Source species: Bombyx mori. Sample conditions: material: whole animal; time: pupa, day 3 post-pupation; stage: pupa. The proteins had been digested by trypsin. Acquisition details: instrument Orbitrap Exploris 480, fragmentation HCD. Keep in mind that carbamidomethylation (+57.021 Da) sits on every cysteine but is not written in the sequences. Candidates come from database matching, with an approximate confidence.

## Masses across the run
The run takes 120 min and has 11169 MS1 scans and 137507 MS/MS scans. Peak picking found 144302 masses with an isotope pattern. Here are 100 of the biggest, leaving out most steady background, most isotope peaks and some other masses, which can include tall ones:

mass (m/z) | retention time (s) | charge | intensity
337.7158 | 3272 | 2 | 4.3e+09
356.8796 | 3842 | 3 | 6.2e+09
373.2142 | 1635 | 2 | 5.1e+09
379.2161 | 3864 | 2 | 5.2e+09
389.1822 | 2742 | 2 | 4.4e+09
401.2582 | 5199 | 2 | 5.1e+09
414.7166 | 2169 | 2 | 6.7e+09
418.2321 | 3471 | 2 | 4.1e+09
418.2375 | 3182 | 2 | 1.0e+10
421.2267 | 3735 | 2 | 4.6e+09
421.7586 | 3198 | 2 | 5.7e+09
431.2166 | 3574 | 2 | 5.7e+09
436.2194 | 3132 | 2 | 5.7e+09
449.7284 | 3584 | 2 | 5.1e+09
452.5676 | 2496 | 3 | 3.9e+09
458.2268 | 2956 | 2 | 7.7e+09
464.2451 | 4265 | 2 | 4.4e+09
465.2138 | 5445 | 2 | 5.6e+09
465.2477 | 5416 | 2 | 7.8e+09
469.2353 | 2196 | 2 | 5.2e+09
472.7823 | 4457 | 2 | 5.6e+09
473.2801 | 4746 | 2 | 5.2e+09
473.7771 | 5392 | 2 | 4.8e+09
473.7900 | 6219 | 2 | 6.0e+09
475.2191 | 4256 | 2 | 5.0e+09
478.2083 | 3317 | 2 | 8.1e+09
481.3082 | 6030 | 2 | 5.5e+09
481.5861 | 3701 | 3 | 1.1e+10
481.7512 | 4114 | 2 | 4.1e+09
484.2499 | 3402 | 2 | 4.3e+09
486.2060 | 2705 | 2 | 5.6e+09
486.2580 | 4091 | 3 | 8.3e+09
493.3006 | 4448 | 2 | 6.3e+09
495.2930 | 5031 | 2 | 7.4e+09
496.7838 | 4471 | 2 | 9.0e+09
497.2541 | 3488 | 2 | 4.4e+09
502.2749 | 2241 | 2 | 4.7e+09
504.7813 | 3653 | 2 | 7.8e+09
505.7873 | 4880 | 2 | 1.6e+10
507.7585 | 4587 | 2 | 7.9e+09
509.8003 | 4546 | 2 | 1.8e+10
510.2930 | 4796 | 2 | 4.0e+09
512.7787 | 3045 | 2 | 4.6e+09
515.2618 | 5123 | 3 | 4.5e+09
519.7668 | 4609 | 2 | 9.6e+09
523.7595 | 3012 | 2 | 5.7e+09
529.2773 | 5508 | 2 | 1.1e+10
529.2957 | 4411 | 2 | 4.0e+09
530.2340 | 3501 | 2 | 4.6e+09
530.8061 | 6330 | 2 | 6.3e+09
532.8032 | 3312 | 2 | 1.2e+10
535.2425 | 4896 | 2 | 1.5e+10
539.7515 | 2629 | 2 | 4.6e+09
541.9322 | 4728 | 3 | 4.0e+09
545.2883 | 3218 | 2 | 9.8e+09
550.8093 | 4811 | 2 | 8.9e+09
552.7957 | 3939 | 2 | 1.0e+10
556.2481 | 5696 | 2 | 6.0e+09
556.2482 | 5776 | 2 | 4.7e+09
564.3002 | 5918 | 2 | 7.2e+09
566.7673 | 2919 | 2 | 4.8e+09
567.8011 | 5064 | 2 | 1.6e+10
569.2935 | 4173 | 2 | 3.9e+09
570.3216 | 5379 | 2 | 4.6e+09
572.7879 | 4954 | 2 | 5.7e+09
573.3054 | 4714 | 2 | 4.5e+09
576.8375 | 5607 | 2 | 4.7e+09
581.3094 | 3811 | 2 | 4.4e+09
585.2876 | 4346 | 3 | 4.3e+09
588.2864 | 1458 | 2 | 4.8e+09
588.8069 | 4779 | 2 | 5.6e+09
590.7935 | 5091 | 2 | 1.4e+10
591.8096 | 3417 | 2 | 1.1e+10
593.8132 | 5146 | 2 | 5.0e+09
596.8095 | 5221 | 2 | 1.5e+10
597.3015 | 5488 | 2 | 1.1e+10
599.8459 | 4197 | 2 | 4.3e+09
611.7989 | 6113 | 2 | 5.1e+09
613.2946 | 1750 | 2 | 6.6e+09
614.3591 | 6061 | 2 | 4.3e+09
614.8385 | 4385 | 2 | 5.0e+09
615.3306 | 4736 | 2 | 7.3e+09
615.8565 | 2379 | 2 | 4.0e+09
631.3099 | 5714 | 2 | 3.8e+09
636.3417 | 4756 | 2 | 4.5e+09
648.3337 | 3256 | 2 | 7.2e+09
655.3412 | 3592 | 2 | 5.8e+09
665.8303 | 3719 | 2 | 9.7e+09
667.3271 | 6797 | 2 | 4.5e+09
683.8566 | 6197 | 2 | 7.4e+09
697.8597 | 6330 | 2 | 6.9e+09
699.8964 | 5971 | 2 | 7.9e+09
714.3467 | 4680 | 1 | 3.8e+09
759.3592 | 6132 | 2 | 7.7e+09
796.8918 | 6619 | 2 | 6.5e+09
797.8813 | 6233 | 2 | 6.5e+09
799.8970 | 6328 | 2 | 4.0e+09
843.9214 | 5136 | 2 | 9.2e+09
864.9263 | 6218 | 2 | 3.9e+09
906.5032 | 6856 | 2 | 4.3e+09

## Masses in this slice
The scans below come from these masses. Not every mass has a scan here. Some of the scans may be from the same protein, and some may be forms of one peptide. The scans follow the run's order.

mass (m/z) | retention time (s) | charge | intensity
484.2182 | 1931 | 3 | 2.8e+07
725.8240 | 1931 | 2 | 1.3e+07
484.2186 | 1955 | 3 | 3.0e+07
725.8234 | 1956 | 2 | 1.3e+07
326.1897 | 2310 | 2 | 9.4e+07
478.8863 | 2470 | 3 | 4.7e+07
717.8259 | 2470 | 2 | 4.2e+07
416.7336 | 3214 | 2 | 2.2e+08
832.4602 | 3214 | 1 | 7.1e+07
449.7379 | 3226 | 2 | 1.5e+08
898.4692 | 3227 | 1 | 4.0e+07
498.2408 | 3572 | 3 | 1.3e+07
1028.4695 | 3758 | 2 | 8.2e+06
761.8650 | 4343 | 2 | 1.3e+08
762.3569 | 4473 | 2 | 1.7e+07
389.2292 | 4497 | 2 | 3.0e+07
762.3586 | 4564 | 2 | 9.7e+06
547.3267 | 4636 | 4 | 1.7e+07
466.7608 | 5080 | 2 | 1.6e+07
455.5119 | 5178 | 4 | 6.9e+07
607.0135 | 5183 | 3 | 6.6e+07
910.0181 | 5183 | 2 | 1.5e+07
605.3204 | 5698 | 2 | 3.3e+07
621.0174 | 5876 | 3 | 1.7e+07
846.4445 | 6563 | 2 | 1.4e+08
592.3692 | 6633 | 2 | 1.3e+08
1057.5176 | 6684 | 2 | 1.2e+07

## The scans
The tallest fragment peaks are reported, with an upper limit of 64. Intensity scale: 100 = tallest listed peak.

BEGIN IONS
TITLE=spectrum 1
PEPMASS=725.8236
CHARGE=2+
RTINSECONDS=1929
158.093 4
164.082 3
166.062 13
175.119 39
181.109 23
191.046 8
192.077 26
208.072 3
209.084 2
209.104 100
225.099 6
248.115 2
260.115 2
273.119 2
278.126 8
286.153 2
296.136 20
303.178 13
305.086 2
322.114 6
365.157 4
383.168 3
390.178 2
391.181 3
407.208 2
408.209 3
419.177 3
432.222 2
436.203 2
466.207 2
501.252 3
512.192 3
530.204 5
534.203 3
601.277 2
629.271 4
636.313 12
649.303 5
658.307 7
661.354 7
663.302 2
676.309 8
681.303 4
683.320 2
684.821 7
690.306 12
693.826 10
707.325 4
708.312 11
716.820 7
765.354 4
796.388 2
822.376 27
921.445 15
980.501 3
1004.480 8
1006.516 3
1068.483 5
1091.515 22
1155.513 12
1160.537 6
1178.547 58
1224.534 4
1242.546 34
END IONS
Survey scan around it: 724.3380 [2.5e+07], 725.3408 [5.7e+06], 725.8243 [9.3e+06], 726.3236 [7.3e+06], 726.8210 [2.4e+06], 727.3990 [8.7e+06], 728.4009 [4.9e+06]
Marked peaks: 158.093 (y1-NH3), 175.119 (y1), 181.109 (a2), 209.104 (b2), 225.099 (internal HS), 278.126 (b3-H2O), 286.153 (y2-NH3), 296.136 (b3), 303.178 (y2), 365.157 (b4-H2O), 383.168 (b4), 432.222 (y3), 466.207 (b5-CH4SO), 512.192 (b5-H2O), 530.204 (b5), 601.277 (a6), 629.271 (b6), 636.313 (y5), 658.307 (y12-CH4SO^2), 681.303 (y12-H2O^2), 690.306 (y12^2), 693.826 (precursor-CH4SO^2), 716.820 (precursor-H2O^2), 765.354 (y6), 822.376 (y7), 921.445 (y8), 1004.480 (y9-CH4SO), 1068.483 (y9), 1091.515 (y10-CH4SO), 1155.513 (y10), 1178.547 (y11-CH4SO), 1224.534 (y11-H2O), 1242.546 (y11)
Peptide: AHSSM(ox)VGEGFEQR
How sure: very strong

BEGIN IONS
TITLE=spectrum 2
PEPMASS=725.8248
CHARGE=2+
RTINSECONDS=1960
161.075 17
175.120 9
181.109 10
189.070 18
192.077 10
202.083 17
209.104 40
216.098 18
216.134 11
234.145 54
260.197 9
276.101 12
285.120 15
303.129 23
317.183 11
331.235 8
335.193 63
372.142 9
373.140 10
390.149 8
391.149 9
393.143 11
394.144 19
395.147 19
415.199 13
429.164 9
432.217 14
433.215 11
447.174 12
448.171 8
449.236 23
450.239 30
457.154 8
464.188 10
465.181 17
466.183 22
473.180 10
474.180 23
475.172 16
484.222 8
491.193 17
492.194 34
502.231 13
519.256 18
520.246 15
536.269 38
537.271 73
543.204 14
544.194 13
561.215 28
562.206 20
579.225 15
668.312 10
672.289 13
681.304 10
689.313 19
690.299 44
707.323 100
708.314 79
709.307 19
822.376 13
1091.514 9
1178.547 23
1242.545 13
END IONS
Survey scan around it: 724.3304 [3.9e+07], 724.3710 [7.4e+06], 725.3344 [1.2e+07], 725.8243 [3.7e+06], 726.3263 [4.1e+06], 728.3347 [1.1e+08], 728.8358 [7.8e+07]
Same precursor as scan 1. The peaks in common include that scan's b2, y1, y3, y7, y11 and y12^2.
Marked peaks: 175.120 (y1), 181.109 (a2), 209.104 (b2), 415.199 (y3-NH3), 432.217 (y3), 681.304 (y12-H2O^2), 690.299 (y12^2), 822.376 (y7), 1091.514 (y10-CH4SO), 1178.547 (y11-CH4SO), 1242.545 (y11)
Peptide: AHSSM(ox)VGEGFEQR
How sure: strong

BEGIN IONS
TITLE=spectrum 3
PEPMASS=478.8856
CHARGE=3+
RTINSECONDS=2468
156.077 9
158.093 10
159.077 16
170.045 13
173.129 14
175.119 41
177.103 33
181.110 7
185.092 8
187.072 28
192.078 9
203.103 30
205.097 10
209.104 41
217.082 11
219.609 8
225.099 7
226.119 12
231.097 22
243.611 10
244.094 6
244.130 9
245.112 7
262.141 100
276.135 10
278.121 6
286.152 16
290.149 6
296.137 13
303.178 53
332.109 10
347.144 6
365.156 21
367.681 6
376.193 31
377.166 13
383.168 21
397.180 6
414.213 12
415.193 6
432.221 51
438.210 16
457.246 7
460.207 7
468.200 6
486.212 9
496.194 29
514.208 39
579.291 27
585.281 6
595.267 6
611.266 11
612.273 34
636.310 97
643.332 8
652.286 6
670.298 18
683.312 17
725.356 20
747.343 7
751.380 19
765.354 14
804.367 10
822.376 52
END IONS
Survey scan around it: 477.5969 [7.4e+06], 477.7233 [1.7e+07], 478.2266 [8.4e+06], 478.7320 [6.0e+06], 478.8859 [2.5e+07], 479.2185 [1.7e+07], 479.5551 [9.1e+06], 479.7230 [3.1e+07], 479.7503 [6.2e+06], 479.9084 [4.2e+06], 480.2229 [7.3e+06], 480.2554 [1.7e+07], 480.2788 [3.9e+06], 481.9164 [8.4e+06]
Relative to scan 1, the neutral mass is about 16.00 Da lighter. Shared peaks include scan 1's b3, b4, y1, y2, y3, y5, y6 and y7. Shifted by that mass: that scan's b5 to 514.208.
Marked peaks: 158.093 (y1-NH3), 159.077 (internal GE-CO), 175.119 (y1), 177.103 (internal GF-CO), 181.110 (a2), 187.072 (internal GE), 205.097 (internal GF), 209.104 (b2), 225.099 (internal HS), 244.094 (internal GEG), 286.152 (y2-NH3), 290.149 (y4^2), 296.137 (b3), 303.178 (y2), 365.156 (b4-H2O), 383.168 (b4), 414.213 (y3-H2O), 415.193 (y3-NH3), 432.221 (y3), 486.212 (a5), 496.194 (b5-H2O), 514.208 (b5), 579.291 (y4), 595.267 (b6-H2O), 636.310 (y5), 652.286 (b7-H2O), 670.298 (b7), 747.343 (y6-H2O), 765.354 (y6), 804.367 (y7-H2O), 822.376 (y7)
Peptide: AHSSMVGEGFEQR
How sure: very strong

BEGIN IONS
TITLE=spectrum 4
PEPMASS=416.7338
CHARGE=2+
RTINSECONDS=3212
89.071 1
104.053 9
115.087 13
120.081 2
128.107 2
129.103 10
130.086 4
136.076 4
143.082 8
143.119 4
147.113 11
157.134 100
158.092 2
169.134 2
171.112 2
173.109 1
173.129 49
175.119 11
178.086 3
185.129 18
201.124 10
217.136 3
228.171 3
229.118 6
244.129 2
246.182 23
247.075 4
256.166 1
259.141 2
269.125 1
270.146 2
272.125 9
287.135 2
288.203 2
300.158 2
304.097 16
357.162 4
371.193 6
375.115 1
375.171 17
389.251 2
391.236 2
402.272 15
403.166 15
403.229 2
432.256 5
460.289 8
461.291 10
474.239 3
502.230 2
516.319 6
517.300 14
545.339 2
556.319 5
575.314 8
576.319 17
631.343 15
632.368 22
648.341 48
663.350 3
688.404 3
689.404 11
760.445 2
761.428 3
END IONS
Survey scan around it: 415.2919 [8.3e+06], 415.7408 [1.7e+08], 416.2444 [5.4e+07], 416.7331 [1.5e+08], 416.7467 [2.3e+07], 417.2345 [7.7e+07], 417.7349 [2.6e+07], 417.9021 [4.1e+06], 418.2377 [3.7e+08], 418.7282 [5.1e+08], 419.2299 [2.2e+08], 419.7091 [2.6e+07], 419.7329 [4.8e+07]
Marked peaks: 104.053 (Imm-M), 129.103 (y1-H2O), 130.086 (y1-NH3), 147.113 (y1), 157.134 (a2), 185.129 (b2), 228.171 (y2-H2O), 246.182 (y2), 247.075 (internal MD), 256.166 (internal GVV), 272.125 (internal DGV), 304.097 (internal MDG), 371.193 (internal DGVV), 402.272 (y4), 403.166 (internal MDGV), 517.300 (y5), 648.341 (y6), 761.428 (y7)
Peptide: AIMDGVVK
How sure: very strong

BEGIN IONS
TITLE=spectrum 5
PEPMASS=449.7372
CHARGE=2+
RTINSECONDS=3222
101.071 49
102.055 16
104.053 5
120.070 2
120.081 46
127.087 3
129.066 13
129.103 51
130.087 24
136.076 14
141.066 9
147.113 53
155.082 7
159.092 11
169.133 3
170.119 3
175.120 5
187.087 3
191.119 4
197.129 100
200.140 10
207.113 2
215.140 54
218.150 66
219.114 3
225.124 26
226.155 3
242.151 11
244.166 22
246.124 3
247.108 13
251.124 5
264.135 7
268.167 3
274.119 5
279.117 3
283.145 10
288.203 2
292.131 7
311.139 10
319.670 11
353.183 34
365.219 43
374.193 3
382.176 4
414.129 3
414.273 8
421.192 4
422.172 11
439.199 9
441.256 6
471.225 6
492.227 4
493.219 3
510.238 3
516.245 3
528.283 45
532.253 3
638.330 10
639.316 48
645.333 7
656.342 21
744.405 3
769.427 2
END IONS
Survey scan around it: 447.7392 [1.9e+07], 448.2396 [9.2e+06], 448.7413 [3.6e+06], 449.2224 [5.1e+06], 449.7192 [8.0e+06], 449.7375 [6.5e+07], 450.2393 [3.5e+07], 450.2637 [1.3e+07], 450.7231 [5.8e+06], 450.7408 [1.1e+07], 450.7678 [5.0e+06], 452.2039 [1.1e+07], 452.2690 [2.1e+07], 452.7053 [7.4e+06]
Marked peaks: 101.071 (Imm-Q), 102.055 (a1), 120.081 (Imm-F), 129.103 (y1-H2O), 130.087 (y1-NH3), 136.076 (Imm-Y), 147.113 (y1), 191.119 (internal FA-CO), 200.140 (y2-H2O), 215.140 (a2), 218.150 (y2), 219.114 (internal FA), 225.124 (b2-H2O), 242.151 (internal LQ), 264.135 (internal QY-CO), 283.145 (internal YF-CO), 292.131 (internal QY), 311.139 (internal YF), 353.183 (b3-H2O), 365.219 (y3), 382.176 (internal YFA), 439.199 (internal QYF), 510.238 (internal QYFA), 516.245 (b4-H2O), 528.283 (y4), 639.316 (y5-NH3), 656.342 (y5), 769.427 (y6)
Peptide: ELQYFAK
How sure: very strong

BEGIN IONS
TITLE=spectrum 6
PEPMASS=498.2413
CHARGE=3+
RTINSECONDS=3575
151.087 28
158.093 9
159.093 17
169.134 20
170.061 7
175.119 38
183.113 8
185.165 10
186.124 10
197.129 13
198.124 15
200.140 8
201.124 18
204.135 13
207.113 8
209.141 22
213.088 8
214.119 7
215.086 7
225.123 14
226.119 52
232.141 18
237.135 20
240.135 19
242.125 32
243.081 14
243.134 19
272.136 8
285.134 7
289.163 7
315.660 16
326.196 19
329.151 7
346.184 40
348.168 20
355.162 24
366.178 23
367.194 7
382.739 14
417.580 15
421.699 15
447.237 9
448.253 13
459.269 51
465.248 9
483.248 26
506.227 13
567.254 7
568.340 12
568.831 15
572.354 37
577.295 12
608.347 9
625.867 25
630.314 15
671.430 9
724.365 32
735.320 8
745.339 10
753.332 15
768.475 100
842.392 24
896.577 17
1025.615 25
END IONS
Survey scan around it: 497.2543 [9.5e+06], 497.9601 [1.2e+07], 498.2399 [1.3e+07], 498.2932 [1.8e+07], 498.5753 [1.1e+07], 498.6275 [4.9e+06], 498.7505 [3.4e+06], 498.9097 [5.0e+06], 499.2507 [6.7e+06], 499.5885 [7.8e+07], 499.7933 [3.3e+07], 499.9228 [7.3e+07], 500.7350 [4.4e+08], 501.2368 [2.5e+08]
Marked peaks: 158.093 (y1-NH3), 159.093 (Imm-W), 175.119 (y1), 201.124 (a2), 242.125 (y4^2), 272.136 (y2-NH3), 289.163 (y2), 315.660 (y5^2), 346.184 (y3), 348.168 (b3-H2O), 366.178 (b3), 421.699 (y7^2), 447.237 (b4-H2O), 465.248 (b4), 483.248 (y4), 506.227 (y8-NH3^2), 630.314 (y5), 745.339 (y6), 842.392 (y7)
Peptide: EVHVWPDFHGNR
How sure: very strong
Likely also present: AGIPQEKPVLGINR, charge 3, m/z 497.96; its peaks: 459.269 (y4), 572.354 (y5), 768.475 (y7), 1025.615 (y9)

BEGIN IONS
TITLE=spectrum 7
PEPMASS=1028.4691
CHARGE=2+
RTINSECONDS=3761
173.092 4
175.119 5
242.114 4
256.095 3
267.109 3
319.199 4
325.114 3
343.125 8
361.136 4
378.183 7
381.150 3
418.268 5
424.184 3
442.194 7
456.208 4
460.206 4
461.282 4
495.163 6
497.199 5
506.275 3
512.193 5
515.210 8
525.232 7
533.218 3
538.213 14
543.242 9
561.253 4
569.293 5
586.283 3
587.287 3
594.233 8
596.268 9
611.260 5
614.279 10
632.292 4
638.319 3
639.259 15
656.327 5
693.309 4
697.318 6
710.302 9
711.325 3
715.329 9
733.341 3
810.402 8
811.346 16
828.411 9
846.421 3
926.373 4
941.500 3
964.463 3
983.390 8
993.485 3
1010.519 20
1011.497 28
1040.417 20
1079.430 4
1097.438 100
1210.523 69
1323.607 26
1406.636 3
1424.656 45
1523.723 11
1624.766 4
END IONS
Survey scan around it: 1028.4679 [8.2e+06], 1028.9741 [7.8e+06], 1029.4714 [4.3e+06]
Marked peaks: 173.092 (b2), 242.114 (b3-H2O), 361.136 (internal TSN(deam)G), 378.183 (y3), 512.193 (y10-NH3^2), 515.210 (b6-H2O), 533.218 (b6), 538.213 (y4), 614.279 (b7-H2O), 632.292 (b7), 639.259 (y5), 710.302 (y6), 715.329 (b8-H2O), 733.341 (b8), 811.346 (y7), 828.411 (b9-H2O), 846.421 (b9), 926.373 (y8), 941.500 (b10-H2O), 983.390 (y9), 1040.417 (y10), 1079.430 (y11-H2O), 1097.438 (y11), 1210.523 (y12), 1323.607 (y13), 1406.636 (y14-H2O), 1424.656 (y14), 1523.723 (y15), 1624.766 (y16)
Peptide: ATSN(deam)GTVTIIGGGDTATCCAK
How sure: very strong

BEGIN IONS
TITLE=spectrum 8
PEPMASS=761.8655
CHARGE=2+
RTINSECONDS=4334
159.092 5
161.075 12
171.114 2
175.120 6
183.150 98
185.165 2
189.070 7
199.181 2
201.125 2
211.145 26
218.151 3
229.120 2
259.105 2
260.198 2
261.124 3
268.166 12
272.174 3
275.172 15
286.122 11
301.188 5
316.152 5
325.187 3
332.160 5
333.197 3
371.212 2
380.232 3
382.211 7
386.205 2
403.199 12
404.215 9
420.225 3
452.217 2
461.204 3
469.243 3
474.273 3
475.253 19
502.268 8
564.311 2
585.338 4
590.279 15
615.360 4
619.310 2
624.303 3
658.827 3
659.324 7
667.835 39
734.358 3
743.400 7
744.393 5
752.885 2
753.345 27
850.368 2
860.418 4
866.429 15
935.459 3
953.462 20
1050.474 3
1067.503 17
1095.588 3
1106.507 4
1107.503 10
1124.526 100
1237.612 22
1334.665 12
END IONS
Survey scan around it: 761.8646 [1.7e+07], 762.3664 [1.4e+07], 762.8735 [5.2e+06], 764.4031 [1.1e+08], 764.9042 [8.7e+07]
Marked peaks: 161.075 (a2), 171.114 (internal IG), 183.150 (internal PI-CO), 189.070 (b2), 201.125 (y2-NH3), 211.145 (internal PI), 218.151 (y2), 259.105 (internal GNS), 268.166 (internal PIG), 275.172 (y3), 286.122 (b3), 382.211 (internal PIGN), 386.205 (y4-H2O), 404.215 (y4), 469.243 (internal PIGNS), 475.253 (y5), 590.279 (y6), 619.310 (y12^2), 658.827 (y13-H2O^2), 659.324 (y13-NH3^2), 667.835 (y13^2), 753.345 (y7), 866.429 (y8), 935.459 (y9-H2O), 953.462 (y9), 1050.474 (y10-NH3), 1067.503 (y10), 1106.507 (y11-H2O), 1107.503 (y11-NH3), 1124.526 (y11), 1237.612 (y12), 1334.665 (y13)
Peptide: GMPIGNSLYDAEGAK
How sure: very strong

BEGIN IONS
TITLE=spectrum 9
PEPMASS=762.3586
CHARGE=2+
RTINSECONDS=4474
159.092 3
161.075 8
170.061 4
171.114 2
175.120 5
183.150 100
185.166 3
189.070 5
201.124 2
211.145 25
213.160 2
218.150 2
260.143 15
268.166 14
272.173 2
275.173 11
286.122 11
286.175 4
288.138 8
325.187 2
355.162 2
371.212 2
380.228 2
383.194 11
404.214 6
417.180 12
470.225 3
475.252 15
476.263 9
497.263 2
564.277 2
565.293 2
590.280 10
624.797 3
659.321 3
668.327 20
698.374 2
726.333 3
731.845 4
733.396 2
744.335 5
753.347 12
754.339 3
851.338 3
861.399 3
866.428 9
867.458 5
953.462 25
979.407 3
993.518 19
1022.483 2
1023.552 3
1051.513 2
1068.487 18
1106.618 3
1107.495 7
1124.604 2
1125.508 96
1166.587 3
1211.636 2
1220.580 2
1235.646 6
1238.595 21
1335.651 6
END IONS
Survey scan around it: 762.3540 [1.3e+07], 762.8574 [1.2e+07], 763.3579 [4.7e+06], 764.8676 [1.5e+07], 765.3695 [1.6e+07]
Relative to scan 8, the neutral mass is about 0.99 Da heavier. Shared peaks include that scan's y2, y3, y4, y5, y6, y7, y8 and y9. Moved by the same mass, divided by the ion's charge: scan 8's y10 to 1068.487, y11 to 1125.508, y12 to 1238.595, y13 to 1335.651, y13^2 to 668.327.
Marked peaks: 161.075 (a2), 171.114 (internal IG), 183.150 (internal PI-CO), 189.070 (b2), 201.124 (y2-NH3), 211.145 (internal PI), 218.150 (y2), 268.166 (internal PIG), 275.173 (y3), 286.122 (b3), 383.194 (internal PIGN(deam)), 404.214 (y4), 470.225 (internal PIGN(deam)S), 475.252 (y5), 590.280 (y6), 659.321 (y13-H2O^2), 668.327 (y13^2), 753.347 (y7), 754.339 (b8-NH3), 866.428 (y8), 953.462 (y9), 1068.487 (y10), 1107.495 (y11-H2O), 1125.508 (y11), 1220.580 (y12-H2O), 1238.595 (y12), 1335.651 (y13)
Peptide: GMPIGN(deam)SLYDAEGAK
How sure: very strong

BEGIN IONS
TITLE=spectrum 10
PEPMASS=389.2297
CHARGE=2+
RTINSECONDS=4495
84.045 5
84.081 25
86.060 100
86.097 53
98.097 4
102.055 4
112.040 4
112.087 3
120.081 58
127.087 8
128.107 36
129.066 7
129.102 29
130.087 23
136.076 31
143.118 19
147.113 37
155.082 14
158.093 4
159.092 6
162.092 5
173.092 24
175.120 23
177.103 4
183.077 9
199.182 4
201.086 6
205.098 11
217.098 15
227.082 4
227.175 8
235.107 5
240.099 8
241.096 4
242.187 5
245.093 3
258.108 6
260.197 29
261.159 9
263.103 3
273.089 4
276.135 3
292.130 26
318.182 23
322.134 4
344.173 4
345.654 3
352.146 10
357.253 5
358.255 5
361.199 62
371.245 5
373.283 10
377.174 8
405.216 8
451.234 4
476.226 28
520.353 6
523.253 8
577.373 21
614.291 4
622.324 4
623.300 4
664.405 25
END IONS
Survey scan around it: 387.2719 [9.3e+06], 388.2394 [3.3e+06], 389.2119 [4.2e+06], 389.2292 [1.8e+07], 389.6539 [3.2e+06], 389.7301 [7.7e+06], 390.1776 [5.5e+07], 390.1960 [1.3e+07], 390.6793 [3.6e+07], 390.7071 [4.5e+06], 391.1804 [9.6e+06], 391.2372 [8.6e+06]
Marked peaks: 84.081 (Imm-K-NH3), 86.060 (a1), 86.097 (Imm-L/I), 120.081 (Imm-F), 129.102 (y1-H2O), 130.087 (y1-NH3), 147.113 (y1), 173.092 (a2), 177.103 (internal GF-CO), 183.077 (b2-H2O), 199.182 (internal LL-CO), 201.086 (b2), 205.098 (internal GF), 227.175 (internal LL), 240.099 (b3-H2O), 242.187 (y2-H2O), 258.108 (b3), 260.197 (y2), 261.159 (internal FL), 292.130 (internal SGF), 318.182 (internal GFL), 373.283 (y3), 405.216 (internal SGFL), 520.353 (y4), 577.373 (y5), 664.405 (y6)
Peptide: (ac)-ASGFLLK
How sure: strong

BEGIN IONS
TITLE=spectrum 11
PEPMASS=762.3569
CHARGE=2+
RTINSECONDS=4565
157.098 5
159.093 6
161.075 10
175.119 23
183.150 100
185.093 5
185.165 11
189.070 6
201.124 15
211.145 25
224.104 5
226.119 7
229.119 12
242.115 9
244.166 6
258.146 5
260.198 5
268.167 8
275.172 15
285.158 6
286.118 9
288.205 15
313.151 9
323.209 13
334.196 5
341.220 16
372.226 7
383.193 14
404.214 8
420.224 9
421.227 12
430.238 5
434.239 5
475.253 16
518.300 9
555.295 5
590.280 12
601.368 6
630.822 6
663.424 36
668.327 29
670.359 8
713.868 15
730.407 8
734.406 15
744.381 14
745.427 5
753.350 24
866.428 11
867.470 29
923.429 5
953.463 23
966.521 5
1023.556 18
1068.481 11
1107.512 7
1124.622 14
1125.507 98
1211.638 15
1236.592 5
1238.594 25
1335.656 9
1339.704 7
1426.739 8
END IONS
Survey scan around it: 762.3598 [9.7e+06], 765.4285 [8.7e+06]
Same precursor as scan 9, but 2 min later. Shared peaks include scan 9's y7, y8, y9, y10, y11, y12, y13 and y13^2.
Marked peaks: 161.075 (a2), 189.070 (b2), 201.124 (y2-NH3), 258.146 (y3-NH3), 268.167 (internal PIG), 275.172 (y3), 383.193 (internal PIGN(deam)), 404.214 (y4), 475.253 (y5), 590.280 (y6), 668.327 (y13^2), 753.350 (y7), 866.428 (y8), 953.463 (y9), 1068.481 (y10), 1125.507 (y11), 1238.594 (y12), 1335.656 (y13)
Peptide: GMPIGN(deam)SLYDAEGAK
How sure: very strong

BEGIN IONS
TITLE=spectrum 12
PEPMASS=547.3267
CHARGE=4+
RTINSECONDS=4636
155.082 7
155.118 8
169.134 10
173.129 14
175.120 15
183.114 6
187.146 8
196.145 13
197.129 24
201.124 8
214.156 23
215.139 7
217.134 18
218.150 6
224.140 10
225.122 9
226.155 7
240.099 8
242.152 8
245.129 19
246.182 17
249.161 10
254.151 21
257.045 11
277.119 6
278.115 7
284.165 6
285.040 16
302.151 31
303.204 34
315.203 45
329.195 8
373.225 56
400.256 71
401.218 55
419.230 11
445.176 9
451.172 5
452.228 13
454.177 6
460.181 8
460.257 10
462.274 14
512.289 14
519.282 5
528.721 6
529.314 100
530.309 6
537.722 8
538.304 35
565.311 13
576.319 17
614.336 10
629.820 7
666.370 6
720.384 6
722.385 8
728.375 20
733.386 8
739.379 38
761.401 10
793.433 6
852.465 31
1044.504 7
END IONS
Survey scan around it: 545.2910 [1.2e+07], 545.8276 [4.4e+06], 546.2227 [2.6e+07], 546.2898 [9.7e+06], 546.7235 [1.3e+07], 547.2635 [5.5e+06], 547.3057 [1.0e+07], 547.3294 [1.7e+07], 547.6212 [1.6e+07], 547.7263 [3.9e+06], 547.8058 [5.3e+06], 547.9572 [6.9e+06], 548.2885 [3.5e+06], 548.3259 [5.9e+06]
Marked peaks: no assignments
Peptide: unassigned

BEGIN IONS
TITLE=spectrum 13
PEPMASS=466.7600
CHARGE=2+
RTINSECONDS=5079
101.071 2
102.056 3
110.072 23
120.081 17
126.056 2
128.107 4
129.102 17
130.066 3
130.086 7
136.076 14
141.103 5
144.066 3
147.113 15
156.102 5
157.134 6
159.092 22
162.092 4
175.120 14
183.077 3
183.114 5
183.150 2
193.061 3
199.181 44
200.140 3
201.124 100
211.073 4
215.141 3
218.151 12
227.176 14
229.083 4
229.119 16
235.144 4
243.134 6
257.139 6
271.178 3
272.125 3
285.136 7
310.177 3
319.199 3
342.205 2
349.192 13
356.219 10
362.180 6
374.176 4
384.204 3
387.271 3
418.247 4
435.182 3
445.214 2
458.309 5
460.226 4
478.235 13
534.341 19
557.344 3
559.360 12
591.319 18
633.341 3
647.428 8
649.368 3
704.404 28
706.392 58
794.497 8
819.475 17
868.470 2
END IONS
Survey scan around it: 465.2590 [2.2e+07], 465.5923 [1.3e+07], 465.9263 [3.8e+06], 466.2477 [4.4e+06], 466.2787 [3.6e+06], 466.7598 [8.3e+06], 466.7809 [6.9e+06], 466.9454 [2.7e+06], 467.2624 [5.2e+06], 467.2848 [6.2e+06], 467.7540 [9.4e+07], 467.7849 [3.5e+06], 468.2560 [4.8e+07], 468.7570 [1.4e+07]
Marked peaks: 102.056 (Imm-E), 129.102 (y1-H2O), 130.086 (y1-NH3), 147.113 (y1), 200.140 (y2-H2O), 201.124 (a2), 218.151 (y2), 229.119 (b2), 342.205 (b3), 349.192 (y3), 356.219 (internal LLE), 374.176 (internal LEM), 445.214 (internal LEMA), 460.226 (y4-H2O), 478.235 (y4), 591.319 (y5), 704.404 (y6)
Peptide: DILLEMAK
How sure: very strong
Likely also present: IIGDVFIR, charge 2, m/z 466.78; its peaks: 175.120 (y1), 227.176 (b2), 534.341 (y4), 649.368 (y5), 706.392 (y6), 819.475 (y7)

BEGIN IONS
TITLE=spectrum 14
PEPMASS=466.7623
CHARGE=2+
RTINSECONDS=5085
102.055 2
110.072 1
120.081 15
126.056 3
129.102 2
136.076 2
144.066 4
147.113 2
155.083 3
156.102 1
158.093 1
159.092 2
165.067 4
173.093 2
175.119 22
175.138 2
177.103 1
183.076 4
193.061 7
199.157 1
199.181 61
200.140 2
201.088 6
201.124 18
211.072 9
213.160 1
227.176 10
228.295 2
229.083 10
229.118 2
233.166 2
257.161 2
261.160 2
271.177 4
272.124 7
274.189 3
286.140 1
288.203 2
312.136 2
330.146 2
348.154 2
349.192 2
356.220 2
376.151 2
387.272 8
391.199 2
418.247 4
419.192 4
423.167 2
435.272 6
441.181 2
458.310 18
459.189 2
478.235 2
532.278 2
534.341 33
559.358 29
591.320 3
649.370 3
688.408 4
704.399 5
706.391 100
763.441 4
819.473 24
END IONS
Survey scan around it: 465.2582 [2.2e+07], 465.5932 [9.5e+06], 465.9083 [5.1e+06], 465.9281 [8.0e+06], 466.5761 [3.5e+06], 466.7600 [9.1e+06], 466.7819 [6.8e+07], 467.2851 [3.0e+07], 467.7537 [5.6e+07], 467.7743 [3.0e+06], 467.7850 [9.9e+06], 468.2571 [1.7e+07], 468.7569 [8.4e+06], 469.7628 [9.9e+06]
The same precursor as scan 13 and at about the same time. Shared peaks include that scan's b2, y1, y3, y4, y5 and y6.
Marked peaks: 102.055 (Imm-E), 129.102 (y1-H2O), 147.113 (y1), 200.140 (y2-H2O), 201.124 (a2), 229.118 (b2), 349.192 (y3), 478.235 (y4), 591.320 (y5), 704.399 (y6)
Peptide: DILLEMAK
How sure: strong
Likely also present: IIGDVFIR, charge 2, m/z 466.78; its peaks: 175.119 (y1), 227.176 (b2), 288.203 (y2), 435.272 (y3), 534.341 (y4), 649.370 (y5), 706.391 (y6), 819.473 (y7)

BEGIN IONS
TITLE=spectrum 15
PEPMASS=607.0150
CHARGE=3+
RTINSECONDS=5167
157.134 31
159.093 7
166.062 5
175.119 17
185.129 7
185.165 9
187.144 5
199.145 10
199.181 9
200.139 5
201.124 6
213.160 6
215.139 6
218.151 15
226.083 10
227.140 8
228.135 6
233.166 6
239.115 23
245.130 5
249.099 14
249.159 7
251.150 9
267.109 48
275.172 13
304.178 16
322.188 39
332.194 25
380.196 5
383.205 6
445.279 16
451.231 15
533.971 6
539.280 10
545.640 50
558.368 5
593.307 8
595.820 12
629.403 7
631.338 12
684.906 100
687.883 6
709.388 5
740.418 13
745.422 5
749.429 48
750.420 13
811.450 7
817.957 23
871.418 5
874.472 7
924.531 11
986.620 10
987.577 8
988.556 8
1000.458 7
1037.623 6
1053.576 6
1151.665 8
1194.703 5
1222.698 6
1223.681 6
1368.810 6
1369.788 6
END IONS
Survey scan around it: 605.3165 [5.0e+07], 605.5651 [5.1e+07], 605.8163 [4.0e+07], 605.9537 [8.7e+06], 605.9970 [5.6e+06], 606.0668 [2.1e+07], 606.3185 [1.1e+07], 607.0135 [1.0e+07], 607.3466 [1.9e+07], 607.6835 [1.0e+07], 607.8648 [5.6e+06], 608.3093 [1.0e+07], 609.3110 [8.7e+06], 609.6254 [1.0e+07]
Marked peaks: 157.134 (a2), 185.129 (b2), 200.139 (y2-H2O), 201.124 (y2-NH3), 218.151 (y2), 228.135 (internal LGG), 239.115 (internal HE-CO), 245.130 (internal PF), 249.099 (internal HE-H2O), 251.150 (internal LH), 267.109 (internal HE), 275.172 (y3), 304.178 (b3-H2O), 322.188 (b3), 332.194 (y4), 380.196 (internal LHE), 383.205 (internal PER), 445.279 (y5), 451.231 (b4), 539.280 (b9^2), 545.640 (y15^3), 558.368 (y6), 595.820 (b10^2), 629.403 (y7), 631.338 (b11^2), 684.906 (y13^2), 687.883 (b12^2), 740.418 (y14-H2O^2), 749.429 (y14^2), 817.957 (y15^2), 1368.810 (y13)
Peptide: ALHEPERPFLAILGGAK
How sure: very strong

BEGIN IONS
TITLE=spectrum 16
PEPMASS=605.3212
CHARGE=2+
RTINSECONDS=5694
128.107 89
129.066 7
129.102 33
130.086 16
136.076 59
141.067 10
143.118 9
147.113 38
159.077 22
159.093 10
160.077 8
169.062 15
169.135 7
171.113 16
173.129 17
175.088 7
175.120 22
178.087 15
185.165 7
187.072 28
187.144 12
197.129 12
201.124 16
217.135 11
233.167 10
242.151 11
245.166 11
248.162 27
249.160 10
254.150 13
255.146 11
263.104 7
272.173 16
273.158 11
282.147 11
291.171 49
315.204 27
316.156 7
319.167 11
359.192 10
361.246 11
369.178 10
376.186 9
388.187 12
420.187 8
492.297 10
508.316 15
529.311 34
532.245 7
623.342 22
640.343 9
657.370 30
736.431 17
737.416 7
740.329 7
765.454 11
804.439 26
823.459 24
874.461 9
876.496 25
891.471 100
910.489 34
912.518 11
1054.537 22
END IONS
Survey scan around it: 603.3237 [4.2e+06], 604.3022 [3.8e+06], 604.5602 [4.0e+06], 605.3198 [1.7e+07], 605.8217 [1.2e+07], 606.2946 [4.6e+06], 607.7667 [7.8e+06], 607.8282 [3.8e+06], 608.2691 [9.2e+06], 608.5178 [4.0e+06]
Marked peaks: 129.102 (y1-H2O), 130.086 (y1-NH3), 147.113 (y1), 159.077 (a2), 169.062 (b2-H2O), 187.072 (b2), 248.162 (y2), 282.147 (b3-H2O), 361.246 (y3), 369.178 (b4-H2O), 376.186 (internal IDF), 508.316 (y4), 623.342 (y5), 736.431 (y6), 823.459 (y7), 910.489 (y8)
Peptide: EGLSSIDFLTK
How sure: very strong

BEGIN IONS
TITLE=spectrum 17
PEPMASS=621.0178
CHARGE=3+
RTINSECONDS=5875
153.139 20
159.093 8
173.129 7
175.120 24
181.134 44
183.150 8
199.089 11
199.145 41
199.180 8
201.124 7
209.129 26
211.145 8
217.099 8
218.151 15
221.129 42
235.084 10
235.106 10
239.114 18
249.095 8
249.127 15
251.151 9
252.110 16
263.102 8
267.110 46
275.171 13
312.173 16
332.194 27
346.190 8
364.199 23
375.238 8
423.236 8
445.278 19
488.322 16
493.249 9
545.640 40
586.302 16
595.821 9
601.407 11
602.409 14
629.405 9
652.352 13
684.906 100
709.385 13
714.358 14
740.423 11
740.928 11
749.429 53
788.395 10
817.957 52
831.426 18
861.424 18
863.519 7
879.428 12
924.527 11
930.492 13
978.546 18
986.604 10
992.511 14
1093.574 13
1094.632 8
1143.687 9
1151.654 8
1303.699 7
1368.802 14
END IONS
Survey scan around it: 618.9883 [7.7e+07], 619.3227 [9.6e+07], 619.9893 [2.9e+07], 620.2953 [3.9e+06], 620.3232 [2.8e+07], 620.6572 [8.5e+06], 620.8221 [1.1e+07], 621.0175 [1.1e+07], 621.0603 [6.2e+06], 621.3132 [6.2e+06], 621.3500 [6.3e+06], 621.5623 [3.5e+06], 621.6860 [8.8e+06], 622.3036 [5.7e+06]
Relative to scan 15, the neutral mass is about 42.01 Da heavier. Shared peaks include scan 15's y4, y5, y7, y13, y13^2, y14^2, y15^2 and y15^3. Moved by the same mass, divided by the ion's charge: scan 15's b3 to 364.199, b4 to 493.249, b11^2 to 652.352.
Marked peaks: 199.145 (a2), 201.124 (y2-NH3), 209.129 (b2-H2O), 218.151 (y2), 239.114 (internal HE-CO), 251.151 (internal LH), 267.110 (internal HE), 275.171 (y3), 332.194 (y4), 346.190 (b3-H2O), 364.199 (b3), 445.278 (y5), 493.249 (b4), 545.640 (y15^3), 629.405 (y7), 652.352 (b11^2), 684.906 (y13^2), 740.423 (y14-H2O^2), 740.928 (y14-H2O^2+i), 749.429 (y14^2), 817.957 (y15^2), 986.604 (y10), 1303.699 (b11), 1368.802 (y13)
Peptide: (ac)-ALHEPERPFLAILGGAK
How sure: moderate

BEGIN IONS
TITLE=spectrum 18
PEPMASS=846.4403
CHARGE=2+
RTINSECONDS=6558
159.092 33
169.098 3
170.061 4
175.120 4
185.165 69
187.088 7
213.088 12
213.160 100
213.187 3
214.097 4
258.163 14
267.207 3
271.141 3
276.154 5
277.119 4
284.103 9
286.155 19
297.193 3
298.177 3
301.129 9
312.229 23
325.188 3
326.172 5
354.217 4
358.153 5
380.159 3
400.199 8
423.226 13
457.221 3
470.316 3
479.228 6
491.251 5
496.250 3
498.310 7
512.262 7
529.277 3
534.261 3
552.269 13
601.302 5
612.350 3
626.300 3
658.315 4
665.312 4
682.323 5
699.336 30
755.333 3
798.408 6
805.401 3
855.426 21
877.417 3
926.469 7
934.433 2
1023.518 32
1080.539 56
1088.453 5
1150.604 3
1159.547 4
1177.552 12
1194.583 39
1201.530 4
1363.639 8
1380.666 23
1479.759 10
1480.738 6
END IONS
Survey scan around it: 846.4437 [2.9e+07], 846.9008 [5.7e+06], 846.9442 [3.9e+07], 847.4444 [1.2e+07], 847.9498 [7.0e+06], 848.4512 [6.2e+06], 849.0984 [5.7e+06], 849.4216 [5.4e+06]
Marked peaks: 159.092 (Imm-W), 169.098 (internal PA), 185.165 (a2), 213.160 (b2), 258.163 (internal VW-CO), 276.154 (y2), 277.119 (internal FE), 286.155 (internal VW), 301.129 (internal WN), 312.229 (b3), 325.188 (internal PAGV), 358.153 (internal WNG), 400.199 (internal VWN), 423.226 (y3), 457.221 (internal VWNG), 470.316 (a4), 498.310 (b4), 512.262 (y9^2), 534.261 (y4-H2O), 552.269 (y4), 601.302 (internal PAGVFE), 612.350 (b5), 682.323 (y12-NH3^2), 699.336 (y5), 798.408 (y6), 855.426 (y7), 926.469 (y8), 1023.518 (y9), 1080.539 (y10), 1177.552 (y11-NH3), 1194.583 (y11), 1363.639 (y12-NH3), 1380.666 (y12)
Peptide: VIVWNGPAGVFEFEK
How sure: strong

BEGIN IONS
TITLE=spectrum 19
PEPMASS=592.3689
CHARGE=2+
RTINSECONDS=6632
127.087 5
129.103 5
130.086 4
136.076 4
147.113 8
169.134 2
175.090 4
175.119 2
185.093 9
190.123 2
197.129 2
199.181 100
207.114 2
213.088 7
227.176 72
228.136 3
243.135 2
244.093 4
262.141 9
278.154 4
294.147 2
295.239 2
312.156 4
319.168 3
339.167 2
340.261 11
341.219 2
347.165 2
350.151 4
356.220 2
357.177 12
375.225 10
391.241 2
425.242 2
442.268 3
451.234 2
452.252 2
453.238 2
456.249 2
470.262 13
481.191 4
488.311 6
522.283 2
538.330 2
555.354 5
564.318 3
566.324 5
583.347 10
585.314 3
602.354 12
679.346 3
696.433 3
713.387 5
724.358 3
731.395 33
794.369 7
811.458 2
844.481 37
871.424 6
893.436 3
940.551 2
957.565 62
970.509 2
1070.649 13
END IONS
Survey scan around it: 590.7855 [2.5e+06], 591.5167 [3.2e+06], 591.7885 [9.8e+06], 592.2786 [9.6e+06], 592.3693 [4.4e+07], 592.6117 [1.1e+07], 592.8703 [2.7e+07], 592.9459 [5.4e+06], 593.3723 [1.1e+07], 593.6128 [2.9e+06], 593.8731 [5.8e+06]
Marked peaks: 129.103 (y1-H2O), 130.086 (y1-NH3), 147.113 (y1), 199.181 (a2), 227.176 (b2), 228.136 (internal NL), 243.135 (internal IE), 244.093 (internal EN), 262.141 (y2), 339.167 (internal IEN-H2O), 340.261 (b3), 341.219 (internal NLL), 356.220 (internal LIE), 357.177 (internal IEN), 375.225 (y3), 456.249 (internal NLLD), 470.262 (internal LIEN), 488.311 (y4), 602.354 (y5), 696.433 (b6), 713.387 (y6-H2O), 731.395 (y6), 844.481 (y7), 957.565 (y8), 1070.649 (y9)
Peptide: ILLIENLLDK
How sure: very strong
Likely also present: DPVFWM(ox)IMK, charge 2, m/z 591.79; its peaks: 213.088 (b2), 278.154 (y2), 312.156 (b3), 391.241 (y3), 724.358 (y5), 871.424 (y6)

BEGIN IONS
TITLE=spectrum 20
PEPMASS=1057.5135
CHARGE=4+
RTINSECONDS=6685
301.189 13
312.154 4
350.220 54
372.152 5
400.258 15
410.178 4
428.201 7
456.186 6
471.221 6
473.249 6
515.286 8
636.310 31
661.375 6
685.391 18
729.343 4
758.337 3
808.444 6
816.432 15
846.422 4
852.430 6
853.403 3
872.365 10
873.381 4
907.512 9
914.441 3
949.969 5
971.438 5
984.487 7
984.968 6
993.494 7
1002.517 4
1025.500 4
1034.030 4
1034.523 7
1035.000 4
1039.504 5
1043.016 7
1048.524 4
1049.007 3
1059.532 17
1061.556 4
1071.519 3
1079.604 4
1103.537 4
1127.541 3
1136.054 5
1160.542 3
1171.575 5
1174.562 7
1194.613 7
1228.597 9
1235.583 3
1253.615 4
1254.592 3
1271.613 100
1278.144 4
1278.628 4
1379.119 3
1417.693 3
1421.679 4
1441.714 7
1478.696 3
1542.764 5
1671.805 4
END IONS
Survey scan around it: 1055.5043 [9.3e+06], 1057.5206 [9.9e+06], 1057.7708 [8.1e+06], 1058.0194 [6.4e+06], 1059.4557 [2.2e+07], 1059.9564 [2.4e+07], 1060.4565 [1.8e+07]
Marked peaks: 301.189 (y3), 312.154 (internal PVD), 350.220 (b3), 372.152 (internal GEAN), 400.258 (y4), 515.286 (y5), 636.310 (y12^2), 661.375 (b6), 685.391 (y7), 808.444 (b7), 816.432 (y8), 852.430 (b24^3), 907.512 (b8), 914.441 (b16^2), 949.969 (b17^2), 984.487 (y9-H2O), 984.968 (b18-NH3^2), 993.494 (b18^2), 1002.517 (y9), 1034.030 (b19-H2O^2), 1034.523 (b19-NH3^2), 1043.016 (b19^2), 1059.532 (y10), 1071.519 (b20^2), 1079.604 (b10), 1127.541 (b21-NH3^2), 1136.054 (b21^2), 1171.575 (b22^2), 1174.562 (y11), 1194.613 (b11), 1228.597 (b23^2), 1253.615 (y12-H2O), 1254.592 (y12-NH3), 1271.613 (y12), 1278.144 (b24^2), 1379.119 (y27^2), 1421.679 (b27^2), 1441.714 (y14), 1542.764 (y15), 1671.805 (y16)
Peptide: VHLPVDFVTADKFDENASVGEANVETGIPDGWMGLDVGPK at M+1
How sure: moderate
Could also be: VHLPVDFVTADKFDENASVGEAN(deam)VETGIPDGWMGLDVGPK - very weak
The 1 Da shift has two readings: isotope or deamidation.

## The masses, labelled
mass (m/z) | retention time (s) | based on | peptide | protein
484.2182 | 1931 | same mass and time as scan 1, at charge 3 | AHSSM(ox)VGEGFEQR | Phosphoglycerate kinase (A0A8R2AUN3)
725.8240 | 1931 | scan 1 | AHSSM(ox)VGEGFEQR | Phosphoglycerate kinase (A0A8R2AUN3)
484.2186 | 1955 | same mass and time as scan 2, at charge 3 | AHSSM(ox)VGEGFEQR | Phosphoglycerate kinase (A0A8R2AUN3)
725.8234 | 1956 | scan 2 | AHSSM(ox)VGEGFEQR | Phosphoglycerate kinase (A0A8R2AUN3)
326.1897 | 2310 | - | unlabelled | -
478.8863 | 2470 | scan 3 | AHSSMVGEGFEQR | Phosphoglycerate kinase (A0A8R2AUN3)
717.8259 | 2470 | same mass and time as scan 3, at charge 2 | AHSSMVGEGFEQR | Phosphoglycerate kinase (A0A8R2AUN3)
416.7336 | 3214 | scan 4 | AIMDGVVK | Phosphoglycerate kinase (A0A8R2AUN3)
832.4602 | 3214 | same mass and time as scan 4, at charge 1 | AIMDGVVK | Phosphoglycerate kinase (A0A8R2AUN3)
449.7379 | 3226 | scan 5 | ELQYFAK | Phosphoglycerate kinase (A0A8R2AUN3)
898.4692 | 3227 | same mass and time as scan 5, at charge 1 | ELQYFAK | Phosphoglycerate kinase (A0A8R2AUN3)
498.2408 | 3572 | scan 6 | EVHVWPDFHGNR | FGGY carbohydrate kinase domain-containing protein (A0A8R2ANS7)
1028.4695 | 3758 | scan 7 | ATSN(deam)GTVTIIGGGDTATCCAK | Phosphoglycerate kinase (A0A8R2AUN3)
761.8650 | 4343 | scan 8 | GMPIGNSLYDAEGAK | Phosphoglycerate kinase (A0A8R2AUN3)
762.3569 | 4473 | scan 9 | GMPIGN(deam)SLYDAEGAK | Phosphoglycerate kinase (A0A8R2AUN3)
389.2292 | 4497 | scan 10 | (ac)-ASGFLLK | Phosphoglycerate kinase (A0A8R2AUN3)
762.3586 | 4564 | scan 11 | GMPIGN(deam)SLYDAEGAK | Phosphoglycerate kinase (A0A8R2AUN3)
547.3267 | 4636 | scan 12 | unlabelled | -
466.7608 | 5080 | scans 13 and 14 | DILLEMAK | FGGY carbohydrate kinase domain-containing protein (A0A8R2ANS7)
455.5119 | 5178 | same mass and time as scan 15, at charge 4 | ALHEPERPFLAILGGAK | Phosphoglycerate kinase (A0A8R2AUN3)
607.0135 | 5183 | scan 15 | ALHEPERPFLAILGGAK | Phosphoglycerate kinase (A0A8R2AUN3)
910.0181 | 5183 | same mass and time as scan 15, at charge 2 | ALHEPERPFLAILGGAK | Phosphoglycerate kinase (A0A8R2AUN3)
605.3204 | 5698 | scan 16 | EGLSSIDFLTK | FGGY carbohydrate kinase domain-containing protein (A0A8R2ANS7)
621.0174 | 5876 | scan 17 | (ac)-ALHEPERPFLAILGGAK (uncertain) | Phosphoglycerate kinase (A0A8R2AUN3), if the peptide is right
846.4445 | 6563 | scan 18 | VIVWNGPAGVFEFEK | Phosphoglycerate kinase (A0A8R2AUN3)
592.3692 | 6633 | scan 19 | ILLIENLLDK | Phosphoglycerate kinase (A0A8R2AUN3)
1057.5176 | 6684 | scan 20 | VHLPVDFVTADKFDENASVGEANVETGIPDGWMGLDVGPK at M+1 (uncertain) | Phosphoglycerate kinase (A0A8R2AUN3)

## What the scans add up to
- Scans 1, 2, 3, 4, 5, 7, 8, 9, 10, 11, 15, 18, 19 and 20: 10 peptides of Phosphoglycerate kinase (A0A8R2AUN3). These scans cover residues 170-189, 191-214, 219-228, 248-262, 278-317, 331-345 and 352-380 of its 415 residues. Scan 17 may belong here too.
- Scans 6, 13, 14 and 16: 3 peptides of FGGY carbohydrate kinase domain-containing protein (A0A8R2ANS7). These scans cover residues 358-365 and 367-389 of its 545 residues.